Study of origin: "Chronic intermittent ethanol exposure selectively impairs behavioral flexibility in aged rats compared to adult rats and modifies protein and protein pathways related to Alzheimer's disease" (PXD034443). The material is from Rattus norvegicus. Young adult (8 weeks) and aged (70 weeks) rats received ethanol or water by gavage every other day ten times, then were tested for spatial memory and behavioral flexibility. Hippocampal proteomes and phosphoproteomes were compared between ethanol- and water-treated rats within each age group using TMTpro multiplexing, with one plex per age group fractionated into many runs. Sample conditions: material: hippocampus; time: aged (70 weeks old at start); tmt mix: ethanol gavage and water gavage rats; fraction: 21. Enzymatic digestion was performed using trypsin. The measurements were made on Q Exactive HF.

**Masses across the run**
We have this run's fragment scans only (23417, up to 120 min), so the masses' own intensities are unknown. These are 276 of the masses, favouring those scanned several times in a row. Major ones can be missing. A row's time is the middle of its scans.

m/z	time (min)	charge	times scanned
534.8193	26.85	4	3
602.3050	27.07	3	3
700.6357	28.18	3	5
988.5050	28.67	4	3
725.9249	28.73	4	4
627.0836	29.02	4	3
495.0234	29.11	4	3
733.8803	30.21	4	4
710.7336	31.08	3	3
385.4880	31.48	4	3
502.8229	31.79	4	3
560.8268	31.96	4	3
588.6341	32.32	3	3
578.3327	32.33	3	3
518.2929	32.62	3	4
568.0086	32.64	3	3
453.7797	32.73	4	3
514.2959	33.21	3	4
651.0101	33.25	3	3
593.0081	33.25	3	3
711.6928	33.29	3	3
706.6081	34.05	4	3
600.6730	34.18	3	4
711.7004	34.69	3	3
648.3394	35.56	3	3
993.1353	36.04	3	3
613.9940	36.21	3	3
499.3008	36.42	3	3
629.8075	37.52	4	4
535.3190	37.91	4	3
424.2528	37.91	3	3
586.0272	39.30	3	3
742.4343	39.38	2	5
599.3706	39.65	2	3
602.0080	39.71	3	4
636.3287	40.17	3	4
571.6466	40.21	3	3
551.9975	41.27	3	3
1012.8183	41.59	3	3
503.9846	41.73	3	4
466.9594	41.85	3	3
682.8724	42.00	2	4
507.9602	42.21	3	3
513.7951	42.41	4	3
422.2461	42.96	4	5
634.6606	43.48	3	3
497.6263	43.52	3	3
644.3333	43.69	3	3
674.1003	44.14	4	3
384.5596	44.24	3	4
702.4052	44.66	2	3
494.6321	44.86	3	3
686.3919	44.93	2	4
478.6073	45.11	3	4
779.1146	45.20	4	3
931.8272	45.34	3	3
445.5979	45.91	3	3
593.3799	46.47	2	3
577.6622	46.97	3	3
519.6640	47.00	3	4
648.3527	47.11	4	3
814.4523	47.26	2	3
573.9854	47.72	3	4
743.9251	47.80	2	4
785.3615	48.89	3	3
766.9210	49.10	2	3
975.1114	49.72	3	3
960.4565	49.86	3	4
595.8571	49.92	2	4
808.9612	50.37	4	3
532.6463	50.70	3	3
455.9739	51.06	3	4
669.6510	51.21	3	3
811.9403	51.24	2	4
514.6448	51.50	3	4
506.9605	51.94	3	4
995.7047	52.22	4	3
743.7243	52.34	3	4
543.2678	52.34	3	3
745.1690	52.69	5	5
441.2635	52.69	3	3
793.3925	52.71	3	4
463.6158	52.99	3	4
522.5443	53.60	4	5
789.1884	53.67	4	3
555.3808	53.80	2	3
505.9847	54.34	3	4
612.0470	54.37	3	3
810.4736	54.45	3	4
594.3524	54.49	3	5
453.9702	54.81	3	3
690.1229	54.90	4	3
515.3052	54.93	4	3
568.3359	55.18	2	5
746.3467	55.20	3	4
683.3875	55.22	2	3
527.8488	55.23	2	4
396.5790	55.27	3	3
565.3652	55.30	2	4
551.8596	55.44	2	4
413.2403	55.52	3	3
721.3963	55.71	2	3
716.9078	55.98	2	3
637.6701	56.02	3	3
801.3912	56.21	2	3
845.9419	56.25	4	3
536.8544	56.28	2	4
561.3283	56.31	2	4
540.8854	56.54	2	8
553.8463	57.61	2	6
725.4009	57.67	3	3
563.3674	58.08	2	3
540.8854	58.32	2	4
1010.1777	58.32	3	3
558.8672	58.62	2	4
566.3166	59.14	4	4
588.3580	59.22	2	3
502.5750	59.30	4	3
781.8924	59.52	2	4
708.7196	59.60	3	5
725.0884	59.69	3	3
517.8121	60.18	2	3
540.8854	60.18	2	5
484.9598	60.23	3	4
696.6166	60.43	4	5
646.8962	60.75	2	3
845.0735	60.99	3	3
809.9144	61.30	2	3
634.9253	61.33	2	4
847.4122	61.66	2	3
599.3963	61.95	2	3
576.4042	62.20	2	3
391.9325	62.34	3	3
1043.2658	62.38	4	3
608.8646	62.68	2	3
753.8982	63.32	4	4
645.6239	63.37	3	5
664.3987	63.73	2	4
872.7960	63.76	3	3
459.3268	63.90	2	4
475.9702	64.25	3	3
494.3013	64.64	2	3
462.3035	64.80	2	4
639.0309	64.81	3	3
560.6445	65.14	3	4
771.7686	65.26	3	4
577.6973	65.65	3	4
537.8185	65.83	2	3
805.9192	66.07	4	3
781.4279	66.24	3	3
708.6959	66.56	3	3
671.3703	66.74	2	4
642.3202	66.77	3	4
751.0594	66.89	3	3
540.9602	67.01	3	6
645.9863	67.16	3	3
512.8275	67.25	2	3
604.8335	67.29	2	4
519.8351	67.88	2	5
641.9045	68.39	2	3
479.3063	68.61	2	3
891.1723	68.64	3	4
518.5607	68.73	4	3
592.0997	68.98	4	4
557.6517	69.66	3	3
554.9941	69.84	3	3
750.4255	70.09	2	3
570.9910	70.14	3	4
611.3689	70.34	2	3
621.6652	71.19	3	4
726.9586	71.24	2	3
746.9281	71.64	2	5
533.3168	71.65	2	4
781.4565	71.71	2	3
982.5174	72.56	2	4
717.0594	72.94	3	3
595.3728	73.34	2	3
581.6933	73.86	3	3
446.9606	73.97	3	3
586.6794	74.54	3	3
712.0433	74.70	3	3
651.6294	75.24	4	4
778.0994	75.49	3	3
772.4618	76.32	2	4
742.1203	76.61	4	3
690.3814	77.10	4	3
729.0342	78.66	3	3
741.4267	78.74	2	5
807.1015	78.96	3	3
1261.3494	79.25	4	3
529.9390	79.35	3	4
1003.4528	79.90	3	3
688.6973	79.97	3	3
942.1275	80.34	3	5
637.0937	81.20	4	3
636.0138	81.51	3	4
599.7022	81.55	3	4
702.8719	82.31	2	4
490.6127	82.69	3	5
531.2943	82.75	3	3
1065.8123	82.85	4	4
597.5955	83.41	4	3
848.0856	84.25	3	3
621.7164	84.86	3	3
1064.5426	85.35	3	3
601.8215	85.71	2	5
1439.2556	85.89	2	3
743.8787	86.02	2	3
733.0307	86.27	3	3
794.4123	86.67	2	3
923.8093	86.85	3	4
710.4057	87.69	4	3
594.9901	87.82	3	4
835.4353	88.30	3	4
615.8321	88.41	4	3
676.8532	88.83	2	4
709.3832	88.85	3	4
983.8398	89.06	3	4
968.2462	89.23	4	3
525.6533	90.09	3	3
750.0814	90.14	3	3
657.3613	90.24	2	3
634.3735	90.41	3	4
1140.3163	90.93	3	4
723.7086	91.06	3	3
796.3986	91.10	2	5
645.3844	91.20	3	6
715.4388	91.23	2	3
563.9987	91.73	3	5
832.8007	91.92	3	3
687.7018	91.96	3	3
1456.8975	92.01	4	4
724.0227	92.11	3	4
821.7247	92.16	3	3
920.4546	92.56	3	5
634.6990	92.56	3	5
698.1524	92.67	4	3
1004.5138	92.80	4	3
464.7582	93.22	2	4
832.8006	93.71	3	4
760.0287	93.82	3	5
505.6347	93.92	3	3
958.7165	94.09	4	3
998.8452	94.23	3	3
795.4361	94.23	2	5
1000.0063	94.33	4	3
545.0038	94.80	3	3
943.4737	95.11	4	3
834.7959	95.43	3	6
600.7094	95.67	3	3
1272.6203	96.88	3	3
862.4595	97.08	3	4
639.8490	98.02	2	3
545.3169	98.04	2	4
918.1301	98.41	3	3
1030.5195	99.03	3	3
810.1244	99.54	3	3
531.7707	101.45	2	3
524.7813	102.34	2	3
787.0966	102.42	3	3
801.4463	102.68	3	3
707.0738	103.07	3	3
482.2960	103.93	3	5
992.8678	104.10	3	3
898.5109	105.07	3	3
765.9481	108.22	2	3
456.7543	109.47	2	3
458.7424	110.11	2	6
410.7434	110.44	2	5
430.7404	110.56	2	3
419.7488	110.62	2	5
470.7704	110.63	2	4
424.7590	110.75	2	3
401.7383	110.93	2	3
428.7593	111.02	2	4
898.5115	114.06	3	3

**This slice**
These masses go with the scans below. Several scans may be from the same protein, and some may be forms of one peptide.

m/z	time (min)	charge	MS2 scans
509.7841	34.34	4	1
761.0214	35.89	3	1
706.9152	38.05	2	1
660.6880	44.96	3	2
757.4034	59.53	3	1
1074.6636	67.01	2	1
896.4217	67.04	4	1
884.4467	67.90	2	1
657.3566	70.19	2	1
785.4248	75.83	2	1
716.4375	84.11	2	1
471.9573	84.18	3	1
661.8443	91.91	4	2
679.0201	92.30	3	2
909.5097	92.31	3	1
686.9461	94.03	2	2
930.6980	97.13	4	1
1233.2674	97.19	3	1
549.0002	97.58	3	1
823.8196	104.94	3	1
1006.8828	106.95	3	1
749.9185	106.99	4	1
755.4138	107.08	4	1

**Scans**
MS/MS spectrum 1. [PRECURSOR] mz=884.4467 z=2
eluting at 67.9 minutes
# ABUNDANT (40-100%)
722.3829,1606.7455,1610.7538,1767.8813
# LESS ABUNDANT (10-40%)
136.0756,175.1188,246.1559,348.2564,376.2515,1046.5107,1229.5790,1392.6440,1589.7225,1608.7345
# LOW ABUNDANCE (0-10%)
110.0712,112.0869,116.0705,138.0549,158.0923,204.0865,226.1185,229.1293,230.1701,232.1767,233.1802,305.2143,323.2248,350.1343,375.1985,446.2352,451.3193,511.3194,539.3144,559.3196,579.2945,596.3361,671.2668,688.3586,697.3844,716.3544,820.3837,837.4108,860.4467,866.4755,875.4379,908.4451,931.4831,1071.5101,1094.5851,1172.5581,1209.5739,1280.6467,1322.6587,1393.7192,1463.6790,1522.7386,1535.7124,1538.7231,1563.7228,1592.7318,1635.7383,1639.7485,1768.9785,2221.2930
Fragment ions: 175.12 = y1 +R, 246.16 = y2 +A, 375.20 = y3 +E, 446.24 = y4 +A, 559.32 = y5 +L, 722.38 = y6 +Y, 837.41 = y7 +D, 908.45 = y8 +A, 1071.51 = y9 +Y, 1172.56 = y10 +T, 1229.58 = y11 +G, 1392.64 = y12 +Y, 376.25 = b1 +[+304.2071]-A, 539.31 = b2 +Y, 596.34 = b3 +G, 697.38 = b4 +T, 860.45 = b5 +Y, 931.48 = b6 +A, 1046.51 = b7 +D, 1209.57 = b8 +Y, 1322.66 = b9 +L, 1522.74 = b11 +AE, 158.09 = y1-NH3, 229.13 = y2-NH3, 820.38 = y7-NH3, 348.26 = a1, 511.32 = a2, 875.44 = precursor-H2O(2+), 1767.88 = precursor, 350.13 = internal YAD, 112.09 = Imm-R-NH3, 136.08 = Imm-Y, 305.21 = whole tag
Candidates:
  [+304.2071]-AYGTYADYLAEAR (prob. 99%)

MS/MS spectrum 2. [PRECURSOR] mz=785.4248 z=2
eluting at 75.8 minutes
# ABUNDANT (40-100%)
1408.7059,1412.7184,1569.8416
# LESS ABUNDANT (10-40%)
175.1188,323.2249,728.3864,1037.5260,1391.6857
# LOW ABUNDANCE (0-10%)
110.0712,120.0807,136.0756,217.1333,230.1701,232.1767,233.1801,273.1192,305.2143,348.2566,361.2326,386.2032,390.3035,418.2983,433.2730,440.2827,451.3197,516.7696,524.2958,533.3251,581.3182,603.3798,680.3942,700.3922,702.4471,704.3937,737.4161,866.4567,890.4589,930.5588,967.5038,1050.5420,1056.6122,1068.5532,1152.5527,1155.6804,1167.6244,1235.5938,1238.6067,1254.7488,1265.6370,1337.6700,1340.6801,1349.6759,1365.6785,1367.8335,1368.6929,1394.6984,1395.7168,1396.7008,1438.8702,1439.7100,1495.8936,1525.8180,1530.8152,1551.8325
Fragment ions: 175.12 = y1 +R, 704.39 = y6, 890.46 = y8 +GE, 1037.53 = y9 +F, 1152.55 = y10 +D, 418.30 = b1 +[+304.2071]-L, 533.33 = b2 +D, 680.39 = b3 +F, 737.42 = b4 +G, 866.46 = b5 +E, 967.50 = b6 +T, 1068.55 = b7 +T, 1167.62 = b8 +V, 273.12 = y2-NH3, 386.20 = y3-NH3, 1050.54 = b7-H2O, 390.30 = a1, 1569.84 = precursor, 120.08 = Imm-F, 305.21 = whole tag
Candidates:
  [+304.2071]-LDFGETTVLDR (prob. 99%)

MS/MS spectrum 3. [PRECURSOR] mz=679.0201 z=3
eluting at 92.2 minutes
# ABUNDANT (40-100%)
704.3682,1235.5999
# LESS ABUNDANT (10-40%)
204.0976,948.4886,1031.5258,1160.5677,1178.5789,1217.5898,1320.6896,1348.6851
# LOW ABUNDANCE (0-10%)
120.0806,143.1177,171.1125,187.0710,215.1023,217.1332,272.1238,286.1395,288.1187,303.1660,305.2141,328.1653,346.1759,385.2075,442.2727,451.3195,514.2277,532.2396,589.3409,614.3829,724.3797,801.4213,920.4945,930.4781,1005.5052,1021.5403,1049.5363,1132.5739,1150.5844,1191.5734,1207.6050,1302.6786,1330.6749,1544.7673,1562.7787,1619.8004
Fragment ions: 204.10 = y2 +AN, 303.17 = y3 +V, 442.27 = b1 +[+304.2071]-H, 589.34 = b2 +F, 704.37 = b3 +D, 801.42 = b4 +P, 948.49 = b5 +F, 1049.54 = b6 +T, 1178.58 = b7 +E, 1235.60 = b8 +G, 1348.69 = b9 +I, 724.38 = b10(2+) +V, 1562.78 = b11 +D, 1619.80 = b12 +G, 187.07 = y2-NH3, 286.14 = y3-NH3, 930.48 = b5-H2O, 1031.53 = b6-H2O, 1160.57 = b7-H2O, 1217.59 = b8-H2O, 1330.67 = b9-H2O, 1544.77 = b11-H2O, 920.49 = a5, 1021.54 = a6, 1150.58 = a7, 1207.61 = a8, 1320.69 = a9, 143.12 = internal GI-CO, 171.11 = internal GI, 215.10 = internal VD, 272.12 = internal VDG, 288.12 = internal TEG, 328.17 = internal PFT-H2O, 346.18 = internal PFT, 385.21 = internal GIVD, 532.24 = internal PFTEG, 120.08 = Imm-F, 305.21 = whole tag
Candidates:
  [+304.2071]-HFDPFTEGIVDGIVAN (prob. 99%)

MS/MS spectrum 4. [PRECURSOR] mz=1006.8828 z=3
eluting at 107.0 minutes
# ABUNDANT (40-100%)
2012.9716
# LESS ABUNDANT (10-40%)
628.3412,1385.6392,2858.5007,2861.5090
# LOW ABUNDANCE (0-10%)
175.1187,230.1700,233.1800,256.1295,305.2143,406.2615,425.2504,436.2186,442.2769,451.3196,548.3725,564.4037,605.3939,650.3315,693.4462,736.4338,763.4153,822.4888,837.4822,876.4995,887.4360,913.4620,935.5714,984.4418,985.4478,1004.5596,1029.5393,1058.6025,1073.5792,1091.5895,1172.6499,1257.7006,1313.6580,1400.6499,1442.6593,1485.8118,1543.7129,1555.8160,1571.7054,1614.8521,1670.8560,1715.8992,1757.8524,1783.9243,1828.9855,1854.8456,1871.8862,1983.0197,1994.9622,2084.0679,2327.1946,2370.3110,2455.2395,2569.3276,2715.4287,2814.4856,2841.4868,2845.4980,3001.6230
Fragment ions: 451.32 = y1 +K[+304.2071], 564.40 = y2 +L, 693.45 = y3 +E, 822.49 = y4 +E, 935.57 = y5 +I, 1614.85 = y11, 1715.90 = y12 +T, 1828.99 = y13 +L, 406.26 = b1 +[+304.2071]-T, 650.33 = b3 +ED, 763.42 = b4 +L, 876.50 = b5 +I, 1004.56 = b6 +Q, 1091.59 = b7 +S, 1555.82 = b11, 1783.92 = b13 +VE, 1983.02 = b15 +AQ, 2084.07 = b16 +T, 2455.24 = b19 +IEE, 1073.58 = b7-H2O, 1172.65 = b8-H2O, 305.21 = whole tag
Candidates:
  [+304.2071]-TEDLIQSVLTEVEAQTIEELK[+304.2071] and a sodium ion in place of a proton (+21.982 Da), position not fixed by the fragments (prob. 90%)

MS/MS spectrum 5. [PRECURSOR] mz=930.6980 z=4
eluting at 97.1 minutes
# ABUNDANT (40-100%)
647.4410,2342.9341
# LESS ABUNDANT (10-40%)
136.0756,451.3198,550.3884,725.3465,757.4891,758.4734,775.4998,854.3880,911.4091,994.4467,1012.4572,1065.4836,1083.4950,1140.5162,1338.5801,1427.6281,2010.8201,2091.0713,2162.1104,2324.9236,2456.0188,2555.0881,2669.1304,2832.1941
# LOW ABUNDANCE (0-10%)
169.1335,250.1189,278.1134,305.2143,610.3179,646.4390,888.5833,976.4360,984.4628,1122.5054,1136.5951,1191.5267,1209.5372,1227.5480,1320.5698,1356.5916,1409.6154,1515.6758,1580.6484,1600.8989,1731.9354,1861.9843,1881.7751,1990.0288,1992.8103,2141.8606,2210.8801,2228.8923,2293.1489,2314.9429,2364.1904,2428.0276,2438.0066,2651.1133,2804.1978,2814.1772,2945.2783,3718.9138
Fragment ions: 451.32 = y1 +K[+304.2071], 550.39 = y2 +V, 647.44 = y3 +P, 775.50 = y4 +Q, 888.58 = y5 +I, 1990.03 = y14, 2091.07 = y15 +T, 2162.11 = y16 +A, 2293.15 = y17 +M, 2364.19 = y18 +A, 610.32 = b3 +[+304.2071]-SSM, 725.35 = b4 +D, 854.39 = b5 +E, 911.41 = b6 +G, 1012.46 = b7 +T, 1083.50 = b8 +A, 1140.52 = b9 +G, 1227.55 = b10 +S, 1356.59 = b11 +E, 1427.63 = b12 +A, 1881.78 = b16, 2010.82 = b17 +E, 2141.86 = b18 +M, 2228.89 = b19 +S, 2342.93 = b20 +N, 2456.02 = b21 +L, 2555.09 = b22 +V, 2669.13 = b23 +N, 2832.19 = b24 +Y, 2945.28 = b25 +I, 757.49 = y4-H2O, 758.47 = y4-NH3, 994.45 = b7-H2O, 1065.48 = b8-H2O, 1122.51 = b9-H2O, 1209.54 = b10-H2O, 1338.58 = b11-H2O, 1409.62 = b12-H2O, 1992.81 = b17-H2O, 2210.88 = b19-H2O, 2324.92 = b20-H2O, 2438.01 = b21-H2O, 2651.11 = b23-H2O, 2814.18 = b24-H2O, 984.46 = a7, 2314.94 = a20, 2428.03 = a21, 2804.20 = a24, 250.12 = internal NY-CO, 278.11 = internal NY, 136.08 = Imm-Y, 305.21 = whole tag
Candidates:
  [+304.2071]-SSMDEGTAGSEAMATEEMSNLVNYIQPVK[+304.2071] plus a sodium ion in place of a proton (+21.982 Da), site not determined (prob. 90%)

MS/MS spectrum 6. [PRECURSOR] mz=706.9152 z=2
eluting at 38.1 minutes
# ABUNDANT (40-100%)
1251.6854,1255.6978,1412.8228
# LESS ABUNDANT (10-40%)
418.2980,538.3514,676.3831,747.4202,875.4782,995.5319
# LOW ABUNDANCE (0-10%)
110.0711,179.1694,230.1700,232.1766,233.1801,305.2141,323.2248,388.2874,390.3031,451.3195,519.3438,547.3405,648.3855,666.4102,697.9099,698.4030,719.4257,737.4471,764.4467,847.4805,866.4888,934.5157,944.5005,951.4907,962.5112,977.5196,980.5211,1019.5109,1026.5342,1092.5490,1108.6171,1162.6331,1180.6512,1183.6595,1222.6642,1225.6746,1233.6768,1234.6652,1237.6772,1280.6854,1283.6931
Fragment ions: 451.32 = y1 +K[+304.2071], 538.35 = y2 +S, 666.41 = y3 +Q, 737.45 = y4 +A, 866.49 = y5 +E, 995.53 = y6 +E, 418.30 = b1 +[+304.2071]-L, 547.34 = b2 +E, 676.38 = b3 +E, 747.42 = b4 +A, 875.48 = b5 +Q, 962.51 = b6 +S, 977.52 = y6-H2O, 944.50 = b6-H2O, 390.30 = a1, 519.34 = a2, 648.39 = a3, 719.43 = a4, 847.48 = a5, 934.52 = a6, 697.91 = precursor-H2O(2+), 698.40 = precursor-NH3(2+), 1412.82 = precursor, 305.21 = whole tag
Candidates:
  [+304.2071]-LEEAQSK[+304.2071] (prob. 99%)

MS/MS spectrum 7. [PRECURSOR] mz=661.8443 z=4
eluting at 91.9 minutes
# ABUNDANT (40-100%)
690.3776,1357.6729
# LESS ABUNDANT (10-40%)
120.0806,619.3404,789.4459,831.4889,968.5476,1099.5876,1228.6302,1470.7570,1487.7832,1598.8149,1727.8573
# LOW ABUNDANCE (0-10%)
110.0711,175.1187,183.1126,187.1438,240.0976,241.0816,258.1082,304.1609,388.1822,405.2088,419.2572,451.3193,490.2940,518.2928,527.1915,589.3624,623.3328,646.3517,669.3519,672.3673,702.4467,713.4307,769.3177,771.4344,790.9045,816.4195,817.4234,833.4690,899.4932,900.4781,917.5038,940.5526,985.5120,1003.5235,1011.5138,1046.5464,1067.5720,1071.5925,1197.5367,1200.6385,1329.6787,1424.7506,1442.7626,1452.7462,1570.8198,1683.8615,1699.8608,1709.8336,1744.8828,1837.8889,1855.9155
Fragment ions: 175.12 = y1 +R, 304.16 = y2 +E, 405.21 = y3 +T, 518.29 = y4 +L, 619.34 = y5 +T, 690.38 = y6 +A, 789.45 = y7 +V, 917.50 = y8 +Q, 1046.55 = y9 +E, 419.26 = b1 +[+304.2071]-N, 490.29 = b2 +A, 589.36 = b3 +V, 702.45 = b4 +L, 831.49 = b5 +E, 968.55 = b6 +H, 1099.59 = b7 +M, 1228.63 = b8 +E, 1357.67 = b9 +E, 1470.76 = b10 +L, 1598.81 = b11 +Q, 1727.86 = b12 +E, 1855.92 = b13 +Q, 388.18 = y3-NH3, 672.37 = y6-H2O, 771.43 = y7-H2O, 899.49 = y8-H2O, 900.48 = y8-NH3, 1452.75 = b10-H2O, 790.90 = b11-H2O(2+), 1709.83 = b12-H2O, 940.55 = a6, 1071.59 = a7, 1200.64 = a8, 1329.68 = a9, 1442.76 = a10, 1570.82 = a11, 1699.86 = a12, 240.10 = internal QE-H2O, 258.11 = internal QE, 527.19 = internal EHME, 110.07 = Imm-H
Candidates:
  [+304.2071]-NAVLEHMEELQEQVATLTER (prob. 99%)

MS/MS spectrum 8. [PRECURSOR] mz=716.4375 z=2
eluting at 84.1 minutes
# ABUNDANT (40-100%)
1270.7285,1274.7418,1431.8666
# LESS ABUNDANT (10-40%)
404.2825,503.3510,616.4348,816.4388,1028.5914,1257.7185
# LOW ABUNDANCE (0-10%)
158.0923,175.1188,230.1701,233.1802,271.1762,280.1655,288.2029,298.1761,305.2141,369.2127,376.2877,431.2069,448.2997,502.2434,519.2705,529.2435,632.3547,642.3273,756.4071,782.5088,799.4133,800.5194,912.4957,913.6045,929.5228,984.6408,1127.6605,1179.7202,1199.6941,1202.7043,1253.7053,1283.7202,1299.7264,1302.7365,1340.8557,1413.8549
Fragment ions: 175.12 = y1 +R, 288.20 = y2 +L, 519.27 = y4 +AC[+57.0215], 632.35 = y5 +L, 816.44 = y7 +PS, 929.52 = y8 +L, 1028.59 = y9 +V, 404.28 = b1 +[+304.2071]-V, 503.35 = b2 +V, 616.43 = b3 +L, 800.52 = b5 +PS, 913.60 = b6 +L, 984.64 = b7 +A, 158.09 = y1-NH3, 271.18 = y2-NH3, 431.21 = y3-NH3, 502.24 = y4-NH3, 799.41 = y7-NH3, 912.50 = y8-NH3, 782.51 = b5-H2O, 376.29 = a1, 1431.87 = precursor, 280.17 = internal LPS-H2O, 298.18 = internal LPS, 369.21 = internal PSLA, 529.24 = internal PSLAC[+57.0215], 642.33 = internal PSLAC[+57.0215]L, 305.21 = whole tag
Candidates:
  [+304.2071]-VVLPSLAC[+57.0215]LR (prob. 99%)

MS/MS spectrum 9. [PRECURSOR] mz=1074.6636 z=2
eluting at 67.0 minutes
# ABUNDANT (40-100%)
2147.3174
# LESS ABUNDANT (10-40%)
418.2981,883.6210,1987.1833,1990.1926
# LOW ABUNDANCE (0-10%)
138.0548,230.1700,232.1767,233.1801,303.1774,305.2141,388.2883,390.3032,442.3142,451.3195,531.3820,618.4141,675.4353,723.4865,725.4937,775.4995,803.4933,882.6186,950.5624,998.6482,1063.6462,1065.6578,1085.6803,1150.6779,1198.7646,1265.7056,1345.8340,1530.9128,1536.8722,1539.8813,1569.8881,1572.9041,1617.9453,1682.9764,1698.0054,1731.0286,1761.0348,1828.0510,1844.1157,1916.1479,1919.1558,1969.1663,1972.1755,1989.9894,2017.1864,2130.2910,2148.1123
Fragment ions: 451.32 = y1 +K[+304.2071], 883.62 = y2 +K[+304.2071], 998.65 = y3 +D, 1085.68 = y4 +S, 1198.76 = y5 +L, 1345.83 = y6 +F, 1530.91 = y8 +GQ, 1617.95 = y9 +S, 1731.03 = y10 +I, 418.30 = b1 +[+304.2071]-I, 531.38 = b2 +I, 618.41 = b3 +S, 675.44 = b4 +G, 803.49 = b5 +Q, 950.56 = b6 +F, 1063.65 = b7 +L, 1150.68 = b8 +S, 1265.71 = b9 +D, 1698.01 = b10 +K[+304.2071], 390.30 = a1, 775.50 = a5, 1065.66 = precursor-H2O(2+), 305.21 = whole tag
Candidates:
  [+304.2071]-IISGQFLSDK[+304.2071]K[+304.2071] (prob. 99%)

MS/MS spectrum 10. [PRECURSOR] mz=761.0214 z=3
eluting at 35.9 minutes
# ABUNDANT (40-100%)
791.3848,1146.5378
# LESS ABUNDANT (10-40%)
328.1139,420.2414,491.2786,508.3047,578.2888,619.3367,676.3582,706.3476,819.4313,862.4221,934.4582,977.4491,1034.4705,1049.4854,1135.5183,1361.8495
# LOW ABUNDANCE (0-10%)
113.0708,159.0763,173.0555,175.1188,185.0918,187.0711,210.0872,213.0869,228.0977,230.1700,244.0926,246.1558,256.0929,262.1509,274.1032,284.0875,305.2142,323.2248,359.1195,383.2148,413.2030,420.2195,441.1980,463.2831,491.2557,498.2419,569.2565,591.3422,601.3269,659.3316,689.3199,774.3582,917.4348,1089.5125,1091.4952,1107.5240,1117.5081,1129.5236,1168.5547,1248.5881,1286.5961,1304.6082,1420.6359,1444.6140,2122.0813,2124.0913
Fragment ions: 175.12 = y1 +R, 262.15 = y2 +S, 420.22 = y4 +GT, 491.26 = y5 +A, 578.29 = y6 +S, 706.35 = y7 +Q, 819.43 = y8 +L, 934.46 = y9 +D, 1049.49 = y10 +D, 1146.54 = y11 +P, 1304.61 = y13 +GT, 420.24 = b1 +[+304.2071]-D, 491.28 = b2 +A, 619.34 = b3 +Q, 676.36 = b4 +G, 791.38 = b5 +D, 862.42 = b6 +A, 977.45 = b7 +D, 1034.47 = b8 +G, 1135.52 = b9 +T, 689.32 = y7-NH3, 917.43 = y9-NH3, 1286.60 = y13-H2O, 601.33 = b3-H2O, 659.33 = b4-NH3, 774.36 = b5-NH3, 1117.51 = b9-H2O, 1444.61 = b12-H2O, 463.28 = a2, 591.34 = a3, 1107.52 = a9, 159.08 = internal GT, 173.06 = internal GD, 185.09 = internal PD-CO, 187.07 = internal DA, 213.09 = internal PD, 244.09 = internal GDA, 256.09 = internal DGT-H2O, 274.10 = internal DGT, 328.11 = internal PDD, 359.12 = internal GDAD, 441.20 = internal PDDL, 569.26 = internal PDDLQ, 305.21 = whole tag
Candidates:
  [+304.2071]-DAQGDADGTPDDLQSAGTSR (prob. 99%)

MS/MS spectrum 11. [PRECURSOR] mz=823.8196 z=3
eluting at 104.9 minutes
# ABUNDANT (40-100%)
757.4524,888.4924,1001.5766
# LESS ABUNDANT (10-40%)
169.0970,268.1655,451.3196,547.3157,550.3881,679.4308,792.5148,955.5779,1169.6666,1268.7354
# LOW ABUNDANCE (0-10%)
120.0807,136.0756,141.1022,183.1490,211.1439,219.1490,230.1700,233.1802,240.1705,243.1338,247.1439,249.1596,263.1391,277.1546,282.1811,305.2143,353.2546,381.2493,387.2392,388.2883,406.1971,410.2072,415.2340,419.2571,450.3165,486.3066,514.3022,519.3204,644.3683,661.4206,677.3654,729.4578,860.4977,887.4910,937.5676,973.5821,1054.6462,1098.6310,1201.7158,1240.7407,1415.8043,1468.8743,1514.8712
Fragment ions: 451.32 = y1 +K[+304.2071], 550.39 = y2 +V, 679.43 = y3 +E, 792.51 = y4 +I, 955.58 = y5 +Y, 1054.65 = y6 +V, 1201.72 = y7 +F, 1468.87 = y10 +PAV, 419.26 = b1 +[+304.2071]-N, 547.32 = b2 +Q, 644.37 = b3 +P, 757.45 = b4 +L, 888.49 = b5 +M, 1001.58 = b6 +L, 1098.63 = b7 +P, 1169.67 = b8 +A, 1268.74 = b9 +V, 1415.80 = b10 +F, 1514.87 = b11 +V, 661.42 = y3-H2O, 937.57 = y5-H2O, 519.32 = a2, 729.46 = a4, 860.50 = a5, 973.58 = a6, 1240.74 = a9, 141.10 = internal PA-CO, 169.10 = internal PA, 183.15 = internal PL-CO, 211.14 = internal PL, 219.15 = internal VF-CO, 243.13 = internal IE, 247.14 = internal VF, 249.16 = internal YI-CO, 263.14 = internal VY, 268.17 = internal PAV, 277.15 = internal YI, 282.18 = internal LPA, 381.25 = internal LPAV, 406.20 = internal YIE, 410.21 = internal FVY, 415.23 = internal PAVF, 514.30 = internal PAVFV, 677.37 = internal PAVFVY, 120.08 = Imm-F, 136.08 = Imm-Y, 305.21 = whole tag
Candidates:
  [+304.2071]-NQPLMLPAVFVYIEVK[+304.2071] (prob. 99%)

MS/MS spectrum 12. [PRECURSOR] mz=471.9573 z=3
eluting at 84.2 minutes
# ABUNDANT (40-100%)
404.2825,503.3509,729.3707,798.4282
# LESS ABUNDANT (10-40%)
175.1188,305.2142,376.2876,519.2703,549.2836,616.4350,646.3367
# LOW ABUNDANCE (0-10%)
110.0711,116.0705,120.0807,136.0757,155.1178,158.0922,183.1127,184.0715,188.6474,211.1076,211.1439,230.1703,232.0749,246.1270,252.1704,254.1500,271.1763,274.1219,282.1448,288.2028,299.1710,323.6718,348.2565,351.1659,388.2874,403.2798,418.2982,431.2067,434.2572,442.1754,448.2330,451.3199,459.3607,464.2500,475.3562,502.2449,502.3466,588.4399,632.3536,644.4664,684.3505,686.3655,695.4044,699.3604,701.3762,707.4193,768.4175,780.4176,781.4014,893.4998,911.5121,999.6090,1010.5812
Compared with scan 8, the neutral mass is about 18.01 Da lighter. Recurring here: scan 8's b1, b2, b3, y1, y2, y4 and y5. Moved by the same mass: scan 8's y7 to 798.43, y8 to 911.51, y9 to 1010.58.
Fragment ions: 175.12 = y1 +R, 288.20 = y2 +L, 448.23 = y3 +C[+57.0215], 519.27 = y4 +A, 632.35 = y5 +L, 701.38 = y6 +S[-18.0106], 798.43 = y7 +P, 911.51 = y8 +L, 1010.58 = y9 +V, 404.28 = b1 +[+304.2071]-V, 503.35 = b2 +V, 616.44 = b3 +L, 158.09 = y1-NH3, 271.18 = y2-NH3, 431.21 = y3-NH3, 502.24 = y4-NH3, 684.35 = y6-NH3, 780.42 = y7-H2O, 781.40 = y7-NH3, 893.50 = y8-H2O, 376.29 = a1, 475.36 = a2, 588.44 = a3, 155.12 = internal S[-18.0106]L-CO, 183.11 = internal S[-18.0106]L, 211.14 = internal LP, 232.07 = internal AC[+57.0215], 246.13 = internal C[+57.0215]L-CO, 254.15 = internal S[-18.0106]LA, 274.12 = internal C[+57.0215]L, 305.21 = whole tag
Candidates:
  [+304.2071]-VVLPS[-18.0106]LAC[+57.0215]LR (prob. 90%)

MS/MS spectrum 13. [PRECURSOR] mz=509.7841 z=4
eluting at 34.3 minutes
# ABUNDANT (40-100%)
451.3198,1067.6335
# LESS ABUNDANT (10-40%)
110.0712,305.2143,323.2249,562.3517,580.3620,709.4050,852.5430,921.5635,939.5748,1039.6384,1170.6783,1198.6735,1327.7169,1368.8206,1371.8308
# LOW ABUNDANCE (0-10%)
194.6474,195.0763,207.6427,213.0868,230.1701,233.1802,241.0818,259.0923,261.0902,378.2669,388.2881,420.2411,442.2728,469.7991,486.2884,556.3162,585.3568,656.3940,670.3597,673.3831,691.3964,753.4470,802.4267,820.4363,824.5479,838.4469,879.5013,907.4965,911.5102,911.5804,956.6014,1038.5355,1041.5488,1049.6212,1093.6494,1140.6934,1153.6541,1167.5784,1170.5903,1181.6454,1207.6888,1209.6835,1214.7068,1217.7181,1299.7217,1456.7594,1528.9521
Fragment ions: 451.32 = y1 +K[+304.2071], 580.36 = y2 +E, 709.41 = y3 +E, 838.45 = y4 +E, 420.24 = b1 +[+304.2071]-D, 852.54 = b2 +K[+304.2071], 939.57 = b3 +S, 1067.63 = b4 +Q, 1198.67 = b5 +M, 1327.72 = b6 +E, 1456.76 = b7 +E, 562.35 = y2-H2O, 691.40 = y3-H2O, 820.44 = y4-H2O, 921.56 = b3-H2O, 1049.62 = b4-H2O, 1181.65 = b5-NH3, 824.55 = a2, 911.58 = a3, 1039.64 = a4, 1170.68 = a5, 1299.72 = a6, 241.08 = internal EE-H2O, 259.09 = internal EE, 261.09 = internal ME, 305.21 = whole tag
Candidates:
  [+304.2071]-DK[+304.2071]SQMEEEK[+304.2071] (prob. 99%)

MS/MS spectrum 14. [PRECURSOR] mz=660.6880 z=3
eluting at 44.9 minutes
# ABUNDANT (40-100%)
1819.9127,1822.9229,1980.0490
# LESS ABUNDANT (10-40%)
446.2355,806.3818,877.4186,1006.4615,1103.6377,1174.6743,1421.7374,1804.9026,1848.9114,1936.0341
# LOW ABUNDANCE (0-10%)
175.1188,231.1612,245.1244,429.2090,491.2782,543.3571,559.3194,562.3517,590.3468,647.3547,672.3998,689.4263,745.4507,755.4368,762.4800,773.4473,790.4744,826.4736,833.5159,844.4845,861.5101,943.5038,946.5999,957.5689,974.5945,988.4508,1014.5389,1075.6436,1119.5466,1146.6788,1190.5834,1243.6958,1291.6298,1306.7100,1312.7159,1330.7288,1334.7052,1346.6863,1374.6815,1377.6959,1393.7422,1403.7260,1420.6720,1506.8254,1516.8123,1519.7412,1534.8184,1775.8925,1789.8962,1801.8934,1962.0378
Fragment ions: 175.12 = y1 +R, 446.24 = y4 +PSS, 559.32 = y5 +L, 806.38 = y7 +C[+57.0215]S, 877.42 = y8 +A, 1006.46 = y9 +E, 1119.55 = y10 +L, 1190.58 = y11 +A, 1291.63 = y12 +T, 1420.67 = y13 +E, 1519.74 = y14 +V, 231.16 = b1(2+) +[+304.2071]-R, 689.43 = b3 +VE, 790.47 = b4 +T, 861.51 = b5 +A, 974.59 = b6 +L, 1103.64 = b7 +E, 1174.67 = b8 +A, 1334.71 = b9 +C[+57.0215], 1421.74 = b10 +S, 1534.82 = b11 +L, 245.12 = y2-NH3, 429.21 = y4-NH3, 988.45 = y9-H2O, 543.36 = b2-NH3, 672.40 = b3-NH3, 773.45 = b4-NH3, 844.48 = b5-NH3, 957.57 = b6-NH3, 1403.73 = b10-H2O, 1516.81 = b11-H2O, 762.48 = a4, 833.52 = a5, 946.60 = a6, 1075.64 = a7, 1146.68 = a8, 1306.71 = a9, 1393.74 = a10, 1506.83 = a11, 1980.05 = precursor
Candidates:
  [+304.2071]-RVETALEAC[+57.0215]SLPSSR (prob. 99%)

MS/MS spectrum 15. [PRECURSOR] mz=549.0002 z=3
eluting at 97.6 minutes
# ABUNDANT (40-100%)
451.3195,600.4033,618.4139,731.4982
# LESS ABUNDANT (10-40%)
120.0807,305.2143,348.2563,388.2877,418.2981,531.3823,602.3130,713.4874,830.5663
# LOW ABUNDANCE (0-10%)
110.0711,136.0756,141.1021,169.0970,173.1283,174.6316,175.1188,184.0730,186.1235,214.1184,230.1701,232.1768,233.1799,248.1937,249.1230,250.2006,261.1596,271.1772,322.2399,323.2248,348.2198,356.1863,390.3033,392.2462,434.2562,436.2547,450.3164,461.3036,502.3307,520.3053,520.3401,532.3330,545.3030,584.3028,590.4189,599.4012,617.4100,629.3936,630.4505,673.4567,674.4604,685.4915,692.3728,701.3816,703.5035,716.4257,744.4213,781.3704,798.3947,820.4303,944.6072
Fragment ions: 451.32 = y1 +K[+304.2071], 602.31 = y2 +C[+47.9847], 701.38 = y3 +V, 418.30 = b1 +[+304.2071]-L, 531.38 = b2 +L, 618.41 = b3 +S, 731.50 = b4 +I, 830.57 = b5 +V, 944.61 = b6 +N, 584.30 = y2-H2O, 798.39 = y4-NH3, 600.40 = b3-H2O, 713.49 = b4-H2O, 390.30 = a1, 590.42 = a3, 703.50 = a4, 186.12 = internal VN-CO, 214.12 = internal VN, 305.21 = whole tag
Candidates:
  [+304.2071]-LLSIVNVC[+47.9847]K[+304.2071] (prob. 90%)

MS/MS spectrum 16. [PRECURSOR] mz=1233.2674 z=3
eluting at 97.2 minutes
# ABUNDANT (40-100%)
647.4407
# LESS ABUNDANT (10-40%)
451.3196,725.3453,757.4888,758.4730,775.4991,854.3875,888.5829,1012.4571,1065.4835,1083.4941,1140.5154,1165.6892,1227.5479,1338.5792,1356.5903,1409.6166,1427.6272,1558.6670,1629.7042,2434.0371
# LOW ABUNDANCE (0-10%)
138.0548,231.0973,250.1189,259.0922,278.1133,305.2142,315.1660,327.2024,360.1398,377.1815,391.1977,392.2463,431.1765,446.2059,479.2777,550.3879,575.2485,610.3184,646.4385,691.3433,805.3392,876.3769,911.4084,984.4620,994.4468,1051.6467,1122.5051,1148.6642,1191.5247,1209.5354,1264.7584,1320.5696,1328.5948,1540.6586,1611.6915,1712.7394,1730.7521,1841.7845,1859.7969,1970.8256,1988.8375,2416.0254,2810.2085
Compared with scan 5, the neutral mass is about 21.98 Da lighter. Shared peaks include scan 5's b10, b11, b12, y1, y2, y3, y4 and y5. Moved by the same mass: that scan's b16 to 1859.80, b17 to 1988.84, b21 to 2434.04, b24 to 2810.21.
Fragment ions: 451.32 = y1 +K[+304.2071], 550.39 = y2 +V, 647.44 = y3 +P, 775.50 = y4 +Q, 888.58 = y5 +I, 1051.65 = y6 +Y, 1165.69 = y7 +N, 1264.76 = y8 +V, 392.25 = b1 +[+304.2071]-S, 479.28 = b2 +S, 610.32 = b3 +M, 725.35 = b4 +D, 854.39 = b5 +E, 911.41 = b6 +G, 1012.46 = b7 +T, 1083.49 = b8 +A, 1140.52 = b9 +G, 1227.55 = b10 +S, 1356.59 = b11 +E, 1427.63 = b12 +A, 1558.67 = b13 +M, 1629.70 = b14 +A, 1730.75 = b15 +T, 1859.80 = b16 +E, 1988.84 = b17 +E, 2434.04 = b21, 2810.21 = b24 +VNY, 757.49 = y4-H2O, 758.47 = y4-NH3, 1148.66 = y7-NH3, 994.45 = b7-H2O, 1065.48 = b8-H2O, 1122.51 = b9-H2O, 1209.54 = b10-H2O, 1338.58 = b11-H2O, 1409.62 = b12-H2O, 1540.66 = b13-H2O, 1611.69 = b14-H2O, 1712.74 = b15-H2O, 1841.78 = b16-H2O, 1970.83 = b17-H2O, 2416.03 = b21-H2O, 984.46 = a7, 1328.59 = a11, 231.10 = internal TE, 250.12 = internal NY-CO, 259.09 = internal EE, 278.11 = internal NY, 315.17 = internal SNL, 327.20 = internal NLV, 360.14 = internal TEE, 377.18 = internal VNY, 391.20 = internal NYI, 431.18 = internal ATEE, 446.21 = internal MSNL, 305.21 = whole tag
Candidates:
  [+304.2071]-SSMDEGTAGSEAMATEEMSNLVNYIQPVK[+304.2071] (prob. 99%)

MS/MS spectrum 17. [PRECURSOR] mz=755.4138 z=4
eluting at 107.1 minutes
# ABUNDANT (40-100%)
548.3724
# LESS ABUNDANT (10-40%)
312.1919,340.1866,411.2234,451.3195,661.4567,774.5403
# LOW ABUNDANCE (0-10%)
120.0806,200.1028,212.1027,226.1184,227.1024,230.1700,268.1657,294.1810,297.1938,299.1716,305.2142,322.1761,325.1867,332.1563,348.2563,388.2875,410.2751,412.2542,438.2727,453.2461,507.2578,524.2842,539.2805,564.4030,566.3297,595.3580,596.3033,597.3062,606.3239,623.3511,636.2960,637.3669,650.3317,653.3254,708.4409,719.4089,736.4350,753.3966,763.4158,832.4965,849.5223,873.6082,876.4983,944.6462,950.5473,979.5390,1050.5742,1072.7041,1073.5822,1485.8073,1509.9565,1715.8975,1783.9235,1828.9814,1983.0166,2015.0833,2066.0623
Fragment ions: 451.32 = y1 +K[+304.2071], 564.40 = y2 +L, 1485.81 = y10, 1715.90 = y12 +TE, 1828.98 = y13 +L, 2015.08 = y15 +SV, 650.33 = b3 +[+304.2071]-TED, 763.42 = b4 +L, 876.50 = b5 +I, 1783.92 = b13, 1983.02 = b15 +AQ, 1073.58 = b7-H2O, 2066.06 = b16-H2O, 305.21 = whole tag
Candidates:
  [+304.2071]-TEDLIQSVLTEVEAQTIEELK[+304.2071] with a sodium ion in place of a proton (+21.982 Da) (unlocalised) (prob. 40%)
  another sequence or form (prob. 60%)

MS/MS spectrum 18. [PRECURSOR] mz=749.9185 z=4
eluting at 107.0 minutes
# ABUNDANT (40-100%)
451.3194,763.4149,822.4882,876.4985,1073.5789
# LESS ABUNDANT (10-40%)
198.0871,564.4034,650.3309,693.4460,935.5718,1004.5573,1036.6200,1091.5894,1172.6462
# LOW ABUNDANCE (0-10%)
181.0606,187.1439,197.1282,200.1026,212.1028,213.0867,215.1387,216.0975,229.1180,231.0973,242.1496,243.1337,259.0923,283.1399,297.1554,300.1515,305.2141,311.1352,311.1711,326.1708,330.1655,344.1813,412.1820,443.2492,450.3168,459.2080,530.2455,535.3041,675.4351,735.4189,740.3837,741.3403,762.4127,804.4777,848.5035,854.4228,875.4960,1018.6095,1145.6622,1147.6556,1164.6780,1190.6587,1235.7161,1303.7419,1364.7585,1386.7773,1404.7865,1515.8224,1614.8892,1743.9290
Against scan 4, this peptide measures about 21.98 Da lighter. Shared peaks include that scan's b5, b6, b7, y1, y2, y3, y4 and y5.
Fragment ions: 451.32 = y1 +K[+304.2071], 564.40 = y2 +L, 693.45 = y3 +E, 822.49 = y4 +E, 935.57 = y5 +I, 1036.62 = y6 +T, 1164.68 = y7 +Q, 1235.72 = y8 +A, 1364.76 = y9 +E, 535.30 = b2 +[+304.2071]-TE, 650.33 = b3 +D, 763.41 = b4 +L, 876.50 = b5 +I, 1004.56 = b6 +Q, 1091.59 = b7 +S, 1190.66 = b8 +V, 1303.74 = b9 +L, 1404.79 = b10 +T, 675.44 = y3-H2O, 804.48 = y4-H2O, 1018.61 = y6-H2O, 1147.66 = y7-NH3, 1073.58 = b7-H2O, 1172.65 = b8-H2O, 1386.78 = b10-H2O, 1515.82 = b11-H2O, 1614.89 = b12-H2O, 1743.93 = b13-H2O, 735.42 = a4, 848.50 = a5, 187.14 = internal LT-CO, 197.13 = internal LT-H2O, 198.09 = internal QS-H2O, 200.10 = internal AQ, 213.09 = internal TE-H2O, 215.14 = internal LT, 216.10 = internal QS, 229.12 = internal DL, 231.10 = internal TE, 242.15 = internal IQ, 243.13 = internal IE, 259.09 = internal EE, 326.17 = internal LTE-H2O, 330.17 = internal TEV, 344.18 = internal LTE, 443.25 = internal VLTE, 459.21 = internal TEVE, 305.21 = whole tag
Candidates:
  [+304.2071]-TEDLIQSVLTEVEAQTIEELK[+304.2071] (prob. 99%)

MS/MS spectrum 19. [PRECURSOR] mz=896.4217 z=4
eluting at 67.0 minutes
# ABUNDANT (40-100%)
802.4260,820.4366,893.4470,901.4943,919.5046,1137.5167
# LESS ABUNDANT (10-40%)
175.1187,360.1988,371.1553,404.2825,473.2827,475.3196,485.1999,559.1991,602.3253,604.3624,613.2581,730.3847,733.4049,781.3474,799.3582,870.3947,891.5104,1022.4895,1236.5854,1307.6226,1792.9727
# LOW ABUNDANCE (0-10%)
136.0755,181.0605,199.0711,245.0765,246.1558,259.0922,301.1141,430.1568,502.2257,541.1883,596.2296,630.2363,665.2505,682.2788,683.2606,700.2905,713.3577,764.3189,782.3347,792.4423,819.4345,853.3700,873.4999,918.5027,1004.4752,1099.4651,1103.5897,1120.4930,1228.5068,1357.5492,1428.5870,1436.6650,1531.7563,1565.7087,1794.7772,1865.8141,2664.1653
Fragment ions: 175.12 = y1 +R, 246.16 = y2 +A, 360.20 = y3 +N, 473.28 = y4 +L, 602.33 = y5 +E, 730.38 = y6 +Q, 893.45 = y7 +Y, 1022.49 = y8 +E, 1137.52 = y9 +D, 1236.59 = y10 +V, 1307.62 = y11 +A, 1436.67 = y12 +E, 1565.71 = y13 +E, 1794.78 = y16 +GGD, 1865.81 = y17 +A, 2664.17 = y25, 404.28 = b1 +[+304.2071]-V, 475.32 = b2 +A, 604.36 = b3 +E, 733.40 = b4 +E, 820.44 = b5 +S, 919.50 = b6 +V, 1103.59 = b8 +PS, 1531.76 = b12, 713.36 = y6-NH3, 1004.48 = y8-H2O, 1120.49 = y9-NH3, 802.43 = b5-H2O, 901.49 = b6-H2O, 792.44 = a5, 891.51 = a6, 245.08 = internal DE, 259.09 = internal EE, 301.11 = internal GEN, 371.16 = internal PSGE, 485.20 = internal PSGEN, 613.26 = internal PSGENQ, 136.08 = Imm-Y
Candidates:
  [+304.2071]-VAEESVPSGENQSVAGGDEEAVDEYQELNAR (prob. 99%)

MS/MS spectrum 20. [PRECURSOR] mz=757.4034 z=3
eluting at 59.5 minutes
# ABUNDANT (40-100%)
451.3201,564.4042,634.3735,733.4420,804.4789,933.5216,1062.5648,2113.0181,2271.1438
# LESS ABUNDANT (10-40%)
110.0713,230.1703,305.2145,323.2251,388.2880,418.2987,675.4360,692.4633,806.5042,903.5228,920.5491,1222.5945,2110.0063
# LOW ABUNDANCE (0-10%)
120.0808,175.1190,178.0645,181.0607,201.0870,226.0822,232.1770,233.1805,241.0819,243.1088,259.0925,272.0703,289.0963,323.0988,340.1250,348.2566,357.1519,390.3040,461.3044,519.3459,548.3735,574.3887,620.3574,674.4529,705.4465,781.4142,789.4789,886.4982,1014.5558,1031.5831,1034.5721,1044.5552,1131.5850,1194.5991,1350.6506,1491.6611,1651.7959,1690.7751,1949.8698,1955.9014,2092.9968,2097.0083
Fragment ions: 451.32 = y1 +K[+304.2071], 564.40 = y2 +L, 692.46 = y3 +Q, 806.50 = y4 +N, 920.55 = y5 +N, 418.30 = b1 +[+304.2071]-L, 519.35 = b2 +T, 634.37 = b3 +D, 733.44 = b4 +V, 804.48 = b5 +A, 933.52 = b6 +E, 1062.56 = b7 +E, 1222.59 = b8 +C[+57.0215], 1350.65 = b9 +Q, 674.45 = y3-H2O, 675.44 = y3-NH3, 789.48 = y4-NH3, 903.52 = y5-NH3, 1031.58 = y6-NH3, 1044.56 = b7-H2O, 390.30 = a1, 705.45 = a4, 1034.57 = a7, 1194.60 = a8, 201.09 = internal AE, 241.08 = internal EE-H2O, 243.11 = internal QN, 259.09 = internal EE, 289.10 = internal C[+57.0215]Q, 357.15 = internal QNN, 305.21 = whole tag
Candidates:
  [+304.2071]-LTDVAEEC[+57.0215]QNNQLK[+304.2071] (prob. 99%)

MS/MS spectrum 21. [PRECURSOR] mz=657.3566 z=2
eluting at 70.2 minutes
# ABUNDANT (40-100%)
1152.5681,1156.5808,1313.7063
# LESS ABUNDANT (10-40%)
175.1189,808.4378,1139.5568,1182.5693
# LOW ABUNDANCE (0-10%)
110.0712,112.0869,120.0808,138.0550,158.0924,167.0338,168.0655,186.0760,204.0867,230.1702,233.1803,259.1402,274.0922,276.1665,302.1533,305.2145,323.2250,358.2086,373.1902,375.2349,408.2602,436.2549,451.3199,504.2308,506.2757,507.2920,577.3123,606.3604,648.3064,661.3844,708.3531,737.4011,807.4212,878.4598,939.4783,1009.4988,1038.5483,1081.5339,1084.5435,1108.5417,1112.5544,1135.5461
Fragment ions: 175.12 = y1 +R, 276.17 = y2 +T, 375.23 = y3 +V, 506.28 = y4 +M, 577.31 = y5 +A, 708.35 = y6 +M, 807.42 = y7 +V, 878.46 = y8 +A, 436.25 = b1 +[+304.2071]-M, 507.29 = b2 +A, 606.36 = b3 +V, 737.40 = b4 +M, 808.44 = b5 +A, 939.48 = b6 +M, 1038.55 = b7 +V, 158.09 = y1-NH3, 259.14 = y2-NH3, 358.21 = y3-NH3, 408.26 = a1, 1313.71 = precursor, 302.15 = internal AVM, 373.19 = internal AVMA, 112.09 = Imm-R-NH3, 305.21 = whole tag
Candidates:
  [+304.2071]-MAVMAMVTR (prob. 99%)

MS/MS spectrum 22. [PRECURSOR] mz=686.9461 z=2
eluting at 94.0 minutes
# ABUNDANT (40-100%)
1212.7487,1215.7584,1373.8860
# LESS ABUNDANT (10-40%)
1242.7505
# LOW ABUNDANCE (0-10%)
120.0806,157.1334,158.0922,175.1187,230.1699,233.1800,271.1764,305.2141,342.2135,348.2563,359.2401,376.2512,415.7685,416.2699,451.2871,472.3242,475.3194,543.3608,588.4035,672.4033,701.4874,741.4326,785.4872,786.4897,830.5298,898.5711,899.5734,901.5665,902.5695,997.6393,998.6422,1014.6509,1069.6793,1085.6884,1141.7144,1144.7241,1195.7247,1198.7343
Fragment ions: 175.12 = y1 +R, 359.24 = y3 +AL, 472.32 = y4 +L, 543.36 = y5 +A, 672.40 = y6 +E, 785.49 = y7 +L, 898.57 = y8 +L, 997.64 = y9 +V, 376.25 = b1 +[+304.2071]-A, 475.32 = b2 +V, 588.40 = b3 +L, 701.49 = b4 +L, 830.53 = b5 +E, 901.57 = b6 +A, 1014.65 = b7 +L, 1085.69 = b8 +A, 158.09 = y1-NH3, 271.18 = y2-NH3, 342.21 = y3-NH3, 348.26 = a1, 305.21 = whole tag
Candidates:
  [+304.2071]-AVLLEALALR (prob. 99%)

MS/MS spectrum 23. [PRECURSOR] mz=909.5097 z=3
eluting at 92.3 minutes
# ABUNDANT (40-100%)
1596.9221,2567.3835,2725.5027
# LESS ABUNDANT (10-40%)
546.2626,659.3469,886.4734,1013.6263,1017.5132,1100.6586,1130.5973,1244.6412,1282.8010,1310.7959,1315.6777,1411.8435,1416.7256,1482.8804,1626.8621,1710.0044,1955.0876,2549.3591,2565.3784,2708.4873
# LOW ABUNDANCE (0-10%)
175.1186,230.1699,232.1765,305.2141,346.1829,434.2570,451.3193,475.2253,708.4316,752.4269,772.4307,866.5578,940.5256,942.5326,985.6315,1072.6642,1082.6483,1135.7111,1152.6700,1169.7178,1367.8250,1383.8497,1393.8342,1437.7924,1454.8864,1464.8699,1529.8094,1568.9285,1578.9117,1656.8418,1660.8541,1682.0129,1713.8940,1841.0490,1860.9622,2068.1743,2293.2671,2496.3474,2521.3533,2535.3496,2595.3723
Fragment ions: 175.12 = y1 +R, 346.18 = y3 +NG, 475.23 = y4 +E, 546.26 = y5 +A, 659.35 = y6 +L, 772.43 = y7 +L, 886.47 = y8 +N, 1017.51 = y9 +M, 1130.60 = y10 +L, 1244.64 = y11 +N, 1315.68 = y12 +A, 1416.73 = y13 +T, 1529.81 = y14 +L, 1626.86 = y15 +P, 1713.89 = y16 +S, 1860.96 = y17 +F, 2293.27 = y18 +K[+304.2071], 434.26 = b1 +[+304.2071]-E, 866.56 = b2 +K[+304.2071], 1013.63 = b3 +F, 1100.66 = b4 +S, 1310.80 = b6 +PL, 1411.84 = b7 +T, 1482.88 = b8 +A, 1596.92 = b9 +N, 1710.00 = b10 +L, 1841.05 = b11 +M, 1955.09 = b12 +N, 2068.17 = b13 +L, 1082.65 = b4-H2O, 1393.83 = b7-H2O, 1464.87 = b8-H2O, 1578.91 = b9-H2O, 985.63 = a3, 1072.66 = a4, 1282.80 = a6, 1383.85 = a7, 1454.89 = a8, 1568.93 = a9, 1682.01 = a10, 305.21 = whole tag
Candidates:
  [+304.2071]-EK[+304.2071]FSPLTANLMNLLAENGR (prob. 99%)

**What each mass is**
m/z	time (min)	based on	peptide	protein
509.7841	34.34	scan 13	[+304.2071]-DK[+304.2071]SQMEEEK[+304.2071]	Plcb1
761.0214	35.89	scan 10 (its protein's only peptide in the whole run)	[+304.2071]-DAQGDADGTPDDLQSAGTSR	Fam13c (rests on one peptide)
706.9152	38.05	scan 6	[+304.2071]-LEEAQSK[+304.2071]	Plcb1
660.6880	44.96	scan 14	[+304.2071]-RVETALEAC[+57.0215]SLPSSR	Plcb1
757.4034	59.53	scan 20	[+304.2071]-LTDVAEEC[+57.0215]QNNQLK[+304.2071]	Plcb1
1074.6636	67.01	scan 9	[+304.2071]-IISGQFLSDK[+304.2071]K[+304.2071]	Plcb1
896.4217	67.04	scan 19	[+304.2071]-VAEESVPSGENQSVAGGDEEAVDEYQELNAR	Exoc1
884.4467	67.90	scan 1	[+304.2071]-AYGTYADYLAEAR	Cops7a
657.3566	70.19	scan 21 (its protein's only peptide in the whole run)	[+304.2071]-MAVMAMVTR	Hddc2 (rests on one peptide)
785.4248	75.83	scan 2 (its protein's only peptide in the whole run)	[+304.2071]-LDFGETTVLDR	Map3k5 (rests on one peptide)
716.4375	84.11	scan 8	[+304.2071]-VVLPSLAC[+57.0215]LR	Plcb1
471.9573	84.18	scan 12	[+304.2071]-VVLPS[-18.0106]LAC[+57.0215]LR	Plcb1
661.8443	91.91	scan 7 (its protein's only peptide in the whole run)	[+304.2071]-NAVLEHMEELQEQVATLTER	Fmnl1 (rests on one peptide)
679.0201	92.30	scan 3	[+304.2071]-HFDPFTEGIVDGIVAN	Plcb1
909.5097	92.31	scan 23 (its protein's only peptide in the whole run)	[+304.2071]-EK[+304.2071]FSPLTANLMNLLAENGR	Atp5po (rests on one peptide)
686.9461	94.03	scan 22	[+304.2071]-AVLLEALALR	Cops7a
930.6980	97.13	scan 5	[+304.2071]-SSMDEGTAGSEAMATEEMSNLVNYIQPVK[+304.2071] and a sodium ion in place of a proton (+21.982 Da), position not fixed by the fragments	Plcb1
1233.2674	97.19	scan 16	[+304.2071]-SSMDEGTAGSEAMATEEMSNLVNYIQPVK[+304.2071]	Plcb1
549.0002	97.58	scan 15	[+304.2071]-LLSIVNVC[+47.9847]K[+304.2071]	Exoc1
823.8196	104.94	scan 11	[+304.2071]-NQPLMLPAVFVYIEVK[+304.2071]	Plcb1
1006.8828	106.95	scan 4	[+304.2071]-TEDLIQSVLTEVEAQTIEELK[+304.2071], carrying a sodium ion in place of a proton (+21.982 Da) at an undetermined site	Plcb1
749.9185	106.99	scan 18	[+304.2071]-TEDLIQSVLTEVEAQTIEELK[+304.2071]	Plcb1
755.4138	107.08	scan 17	[+304.2071]-TEDLIQSVLTEVEAQTIEELK[+304.2071] with a sodium ion in place of a proton (+21.982 Da) (unlocalised) (only a guess)	Plcb1, if the peptide is right

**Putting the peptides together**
- Scans 1 and 22: 2 peptides of COP9 signalosome subunit 7A (Cops7a, G3V8Z9). These scans cover residues 90-102 and 133-142 of its 294 residues.
- Scans 3, 4, 5, 6, 8, 9, 11, 12, 13, 14, 16, 18 and 20: 10 peptides of 1-phosphatidylinositol 4,5-bisphosphate phosphodiesterase beta-1 (Plcb1, P10687). These scans cover residues 184-198, 523-551, 661-676, 682-692, 737-746, 781-796, 894-914, 1042-1055, 1087-1095 and 1113-1119 of its 1216 residues. Scan 17 may belong here too.
- Scans 15 and 19: 2 peptides of Exocyst complex component 1 (Exoc1, A0A8I5ZLJ5). These scans cover residues 20-28 and 143-173 of its 919 residues.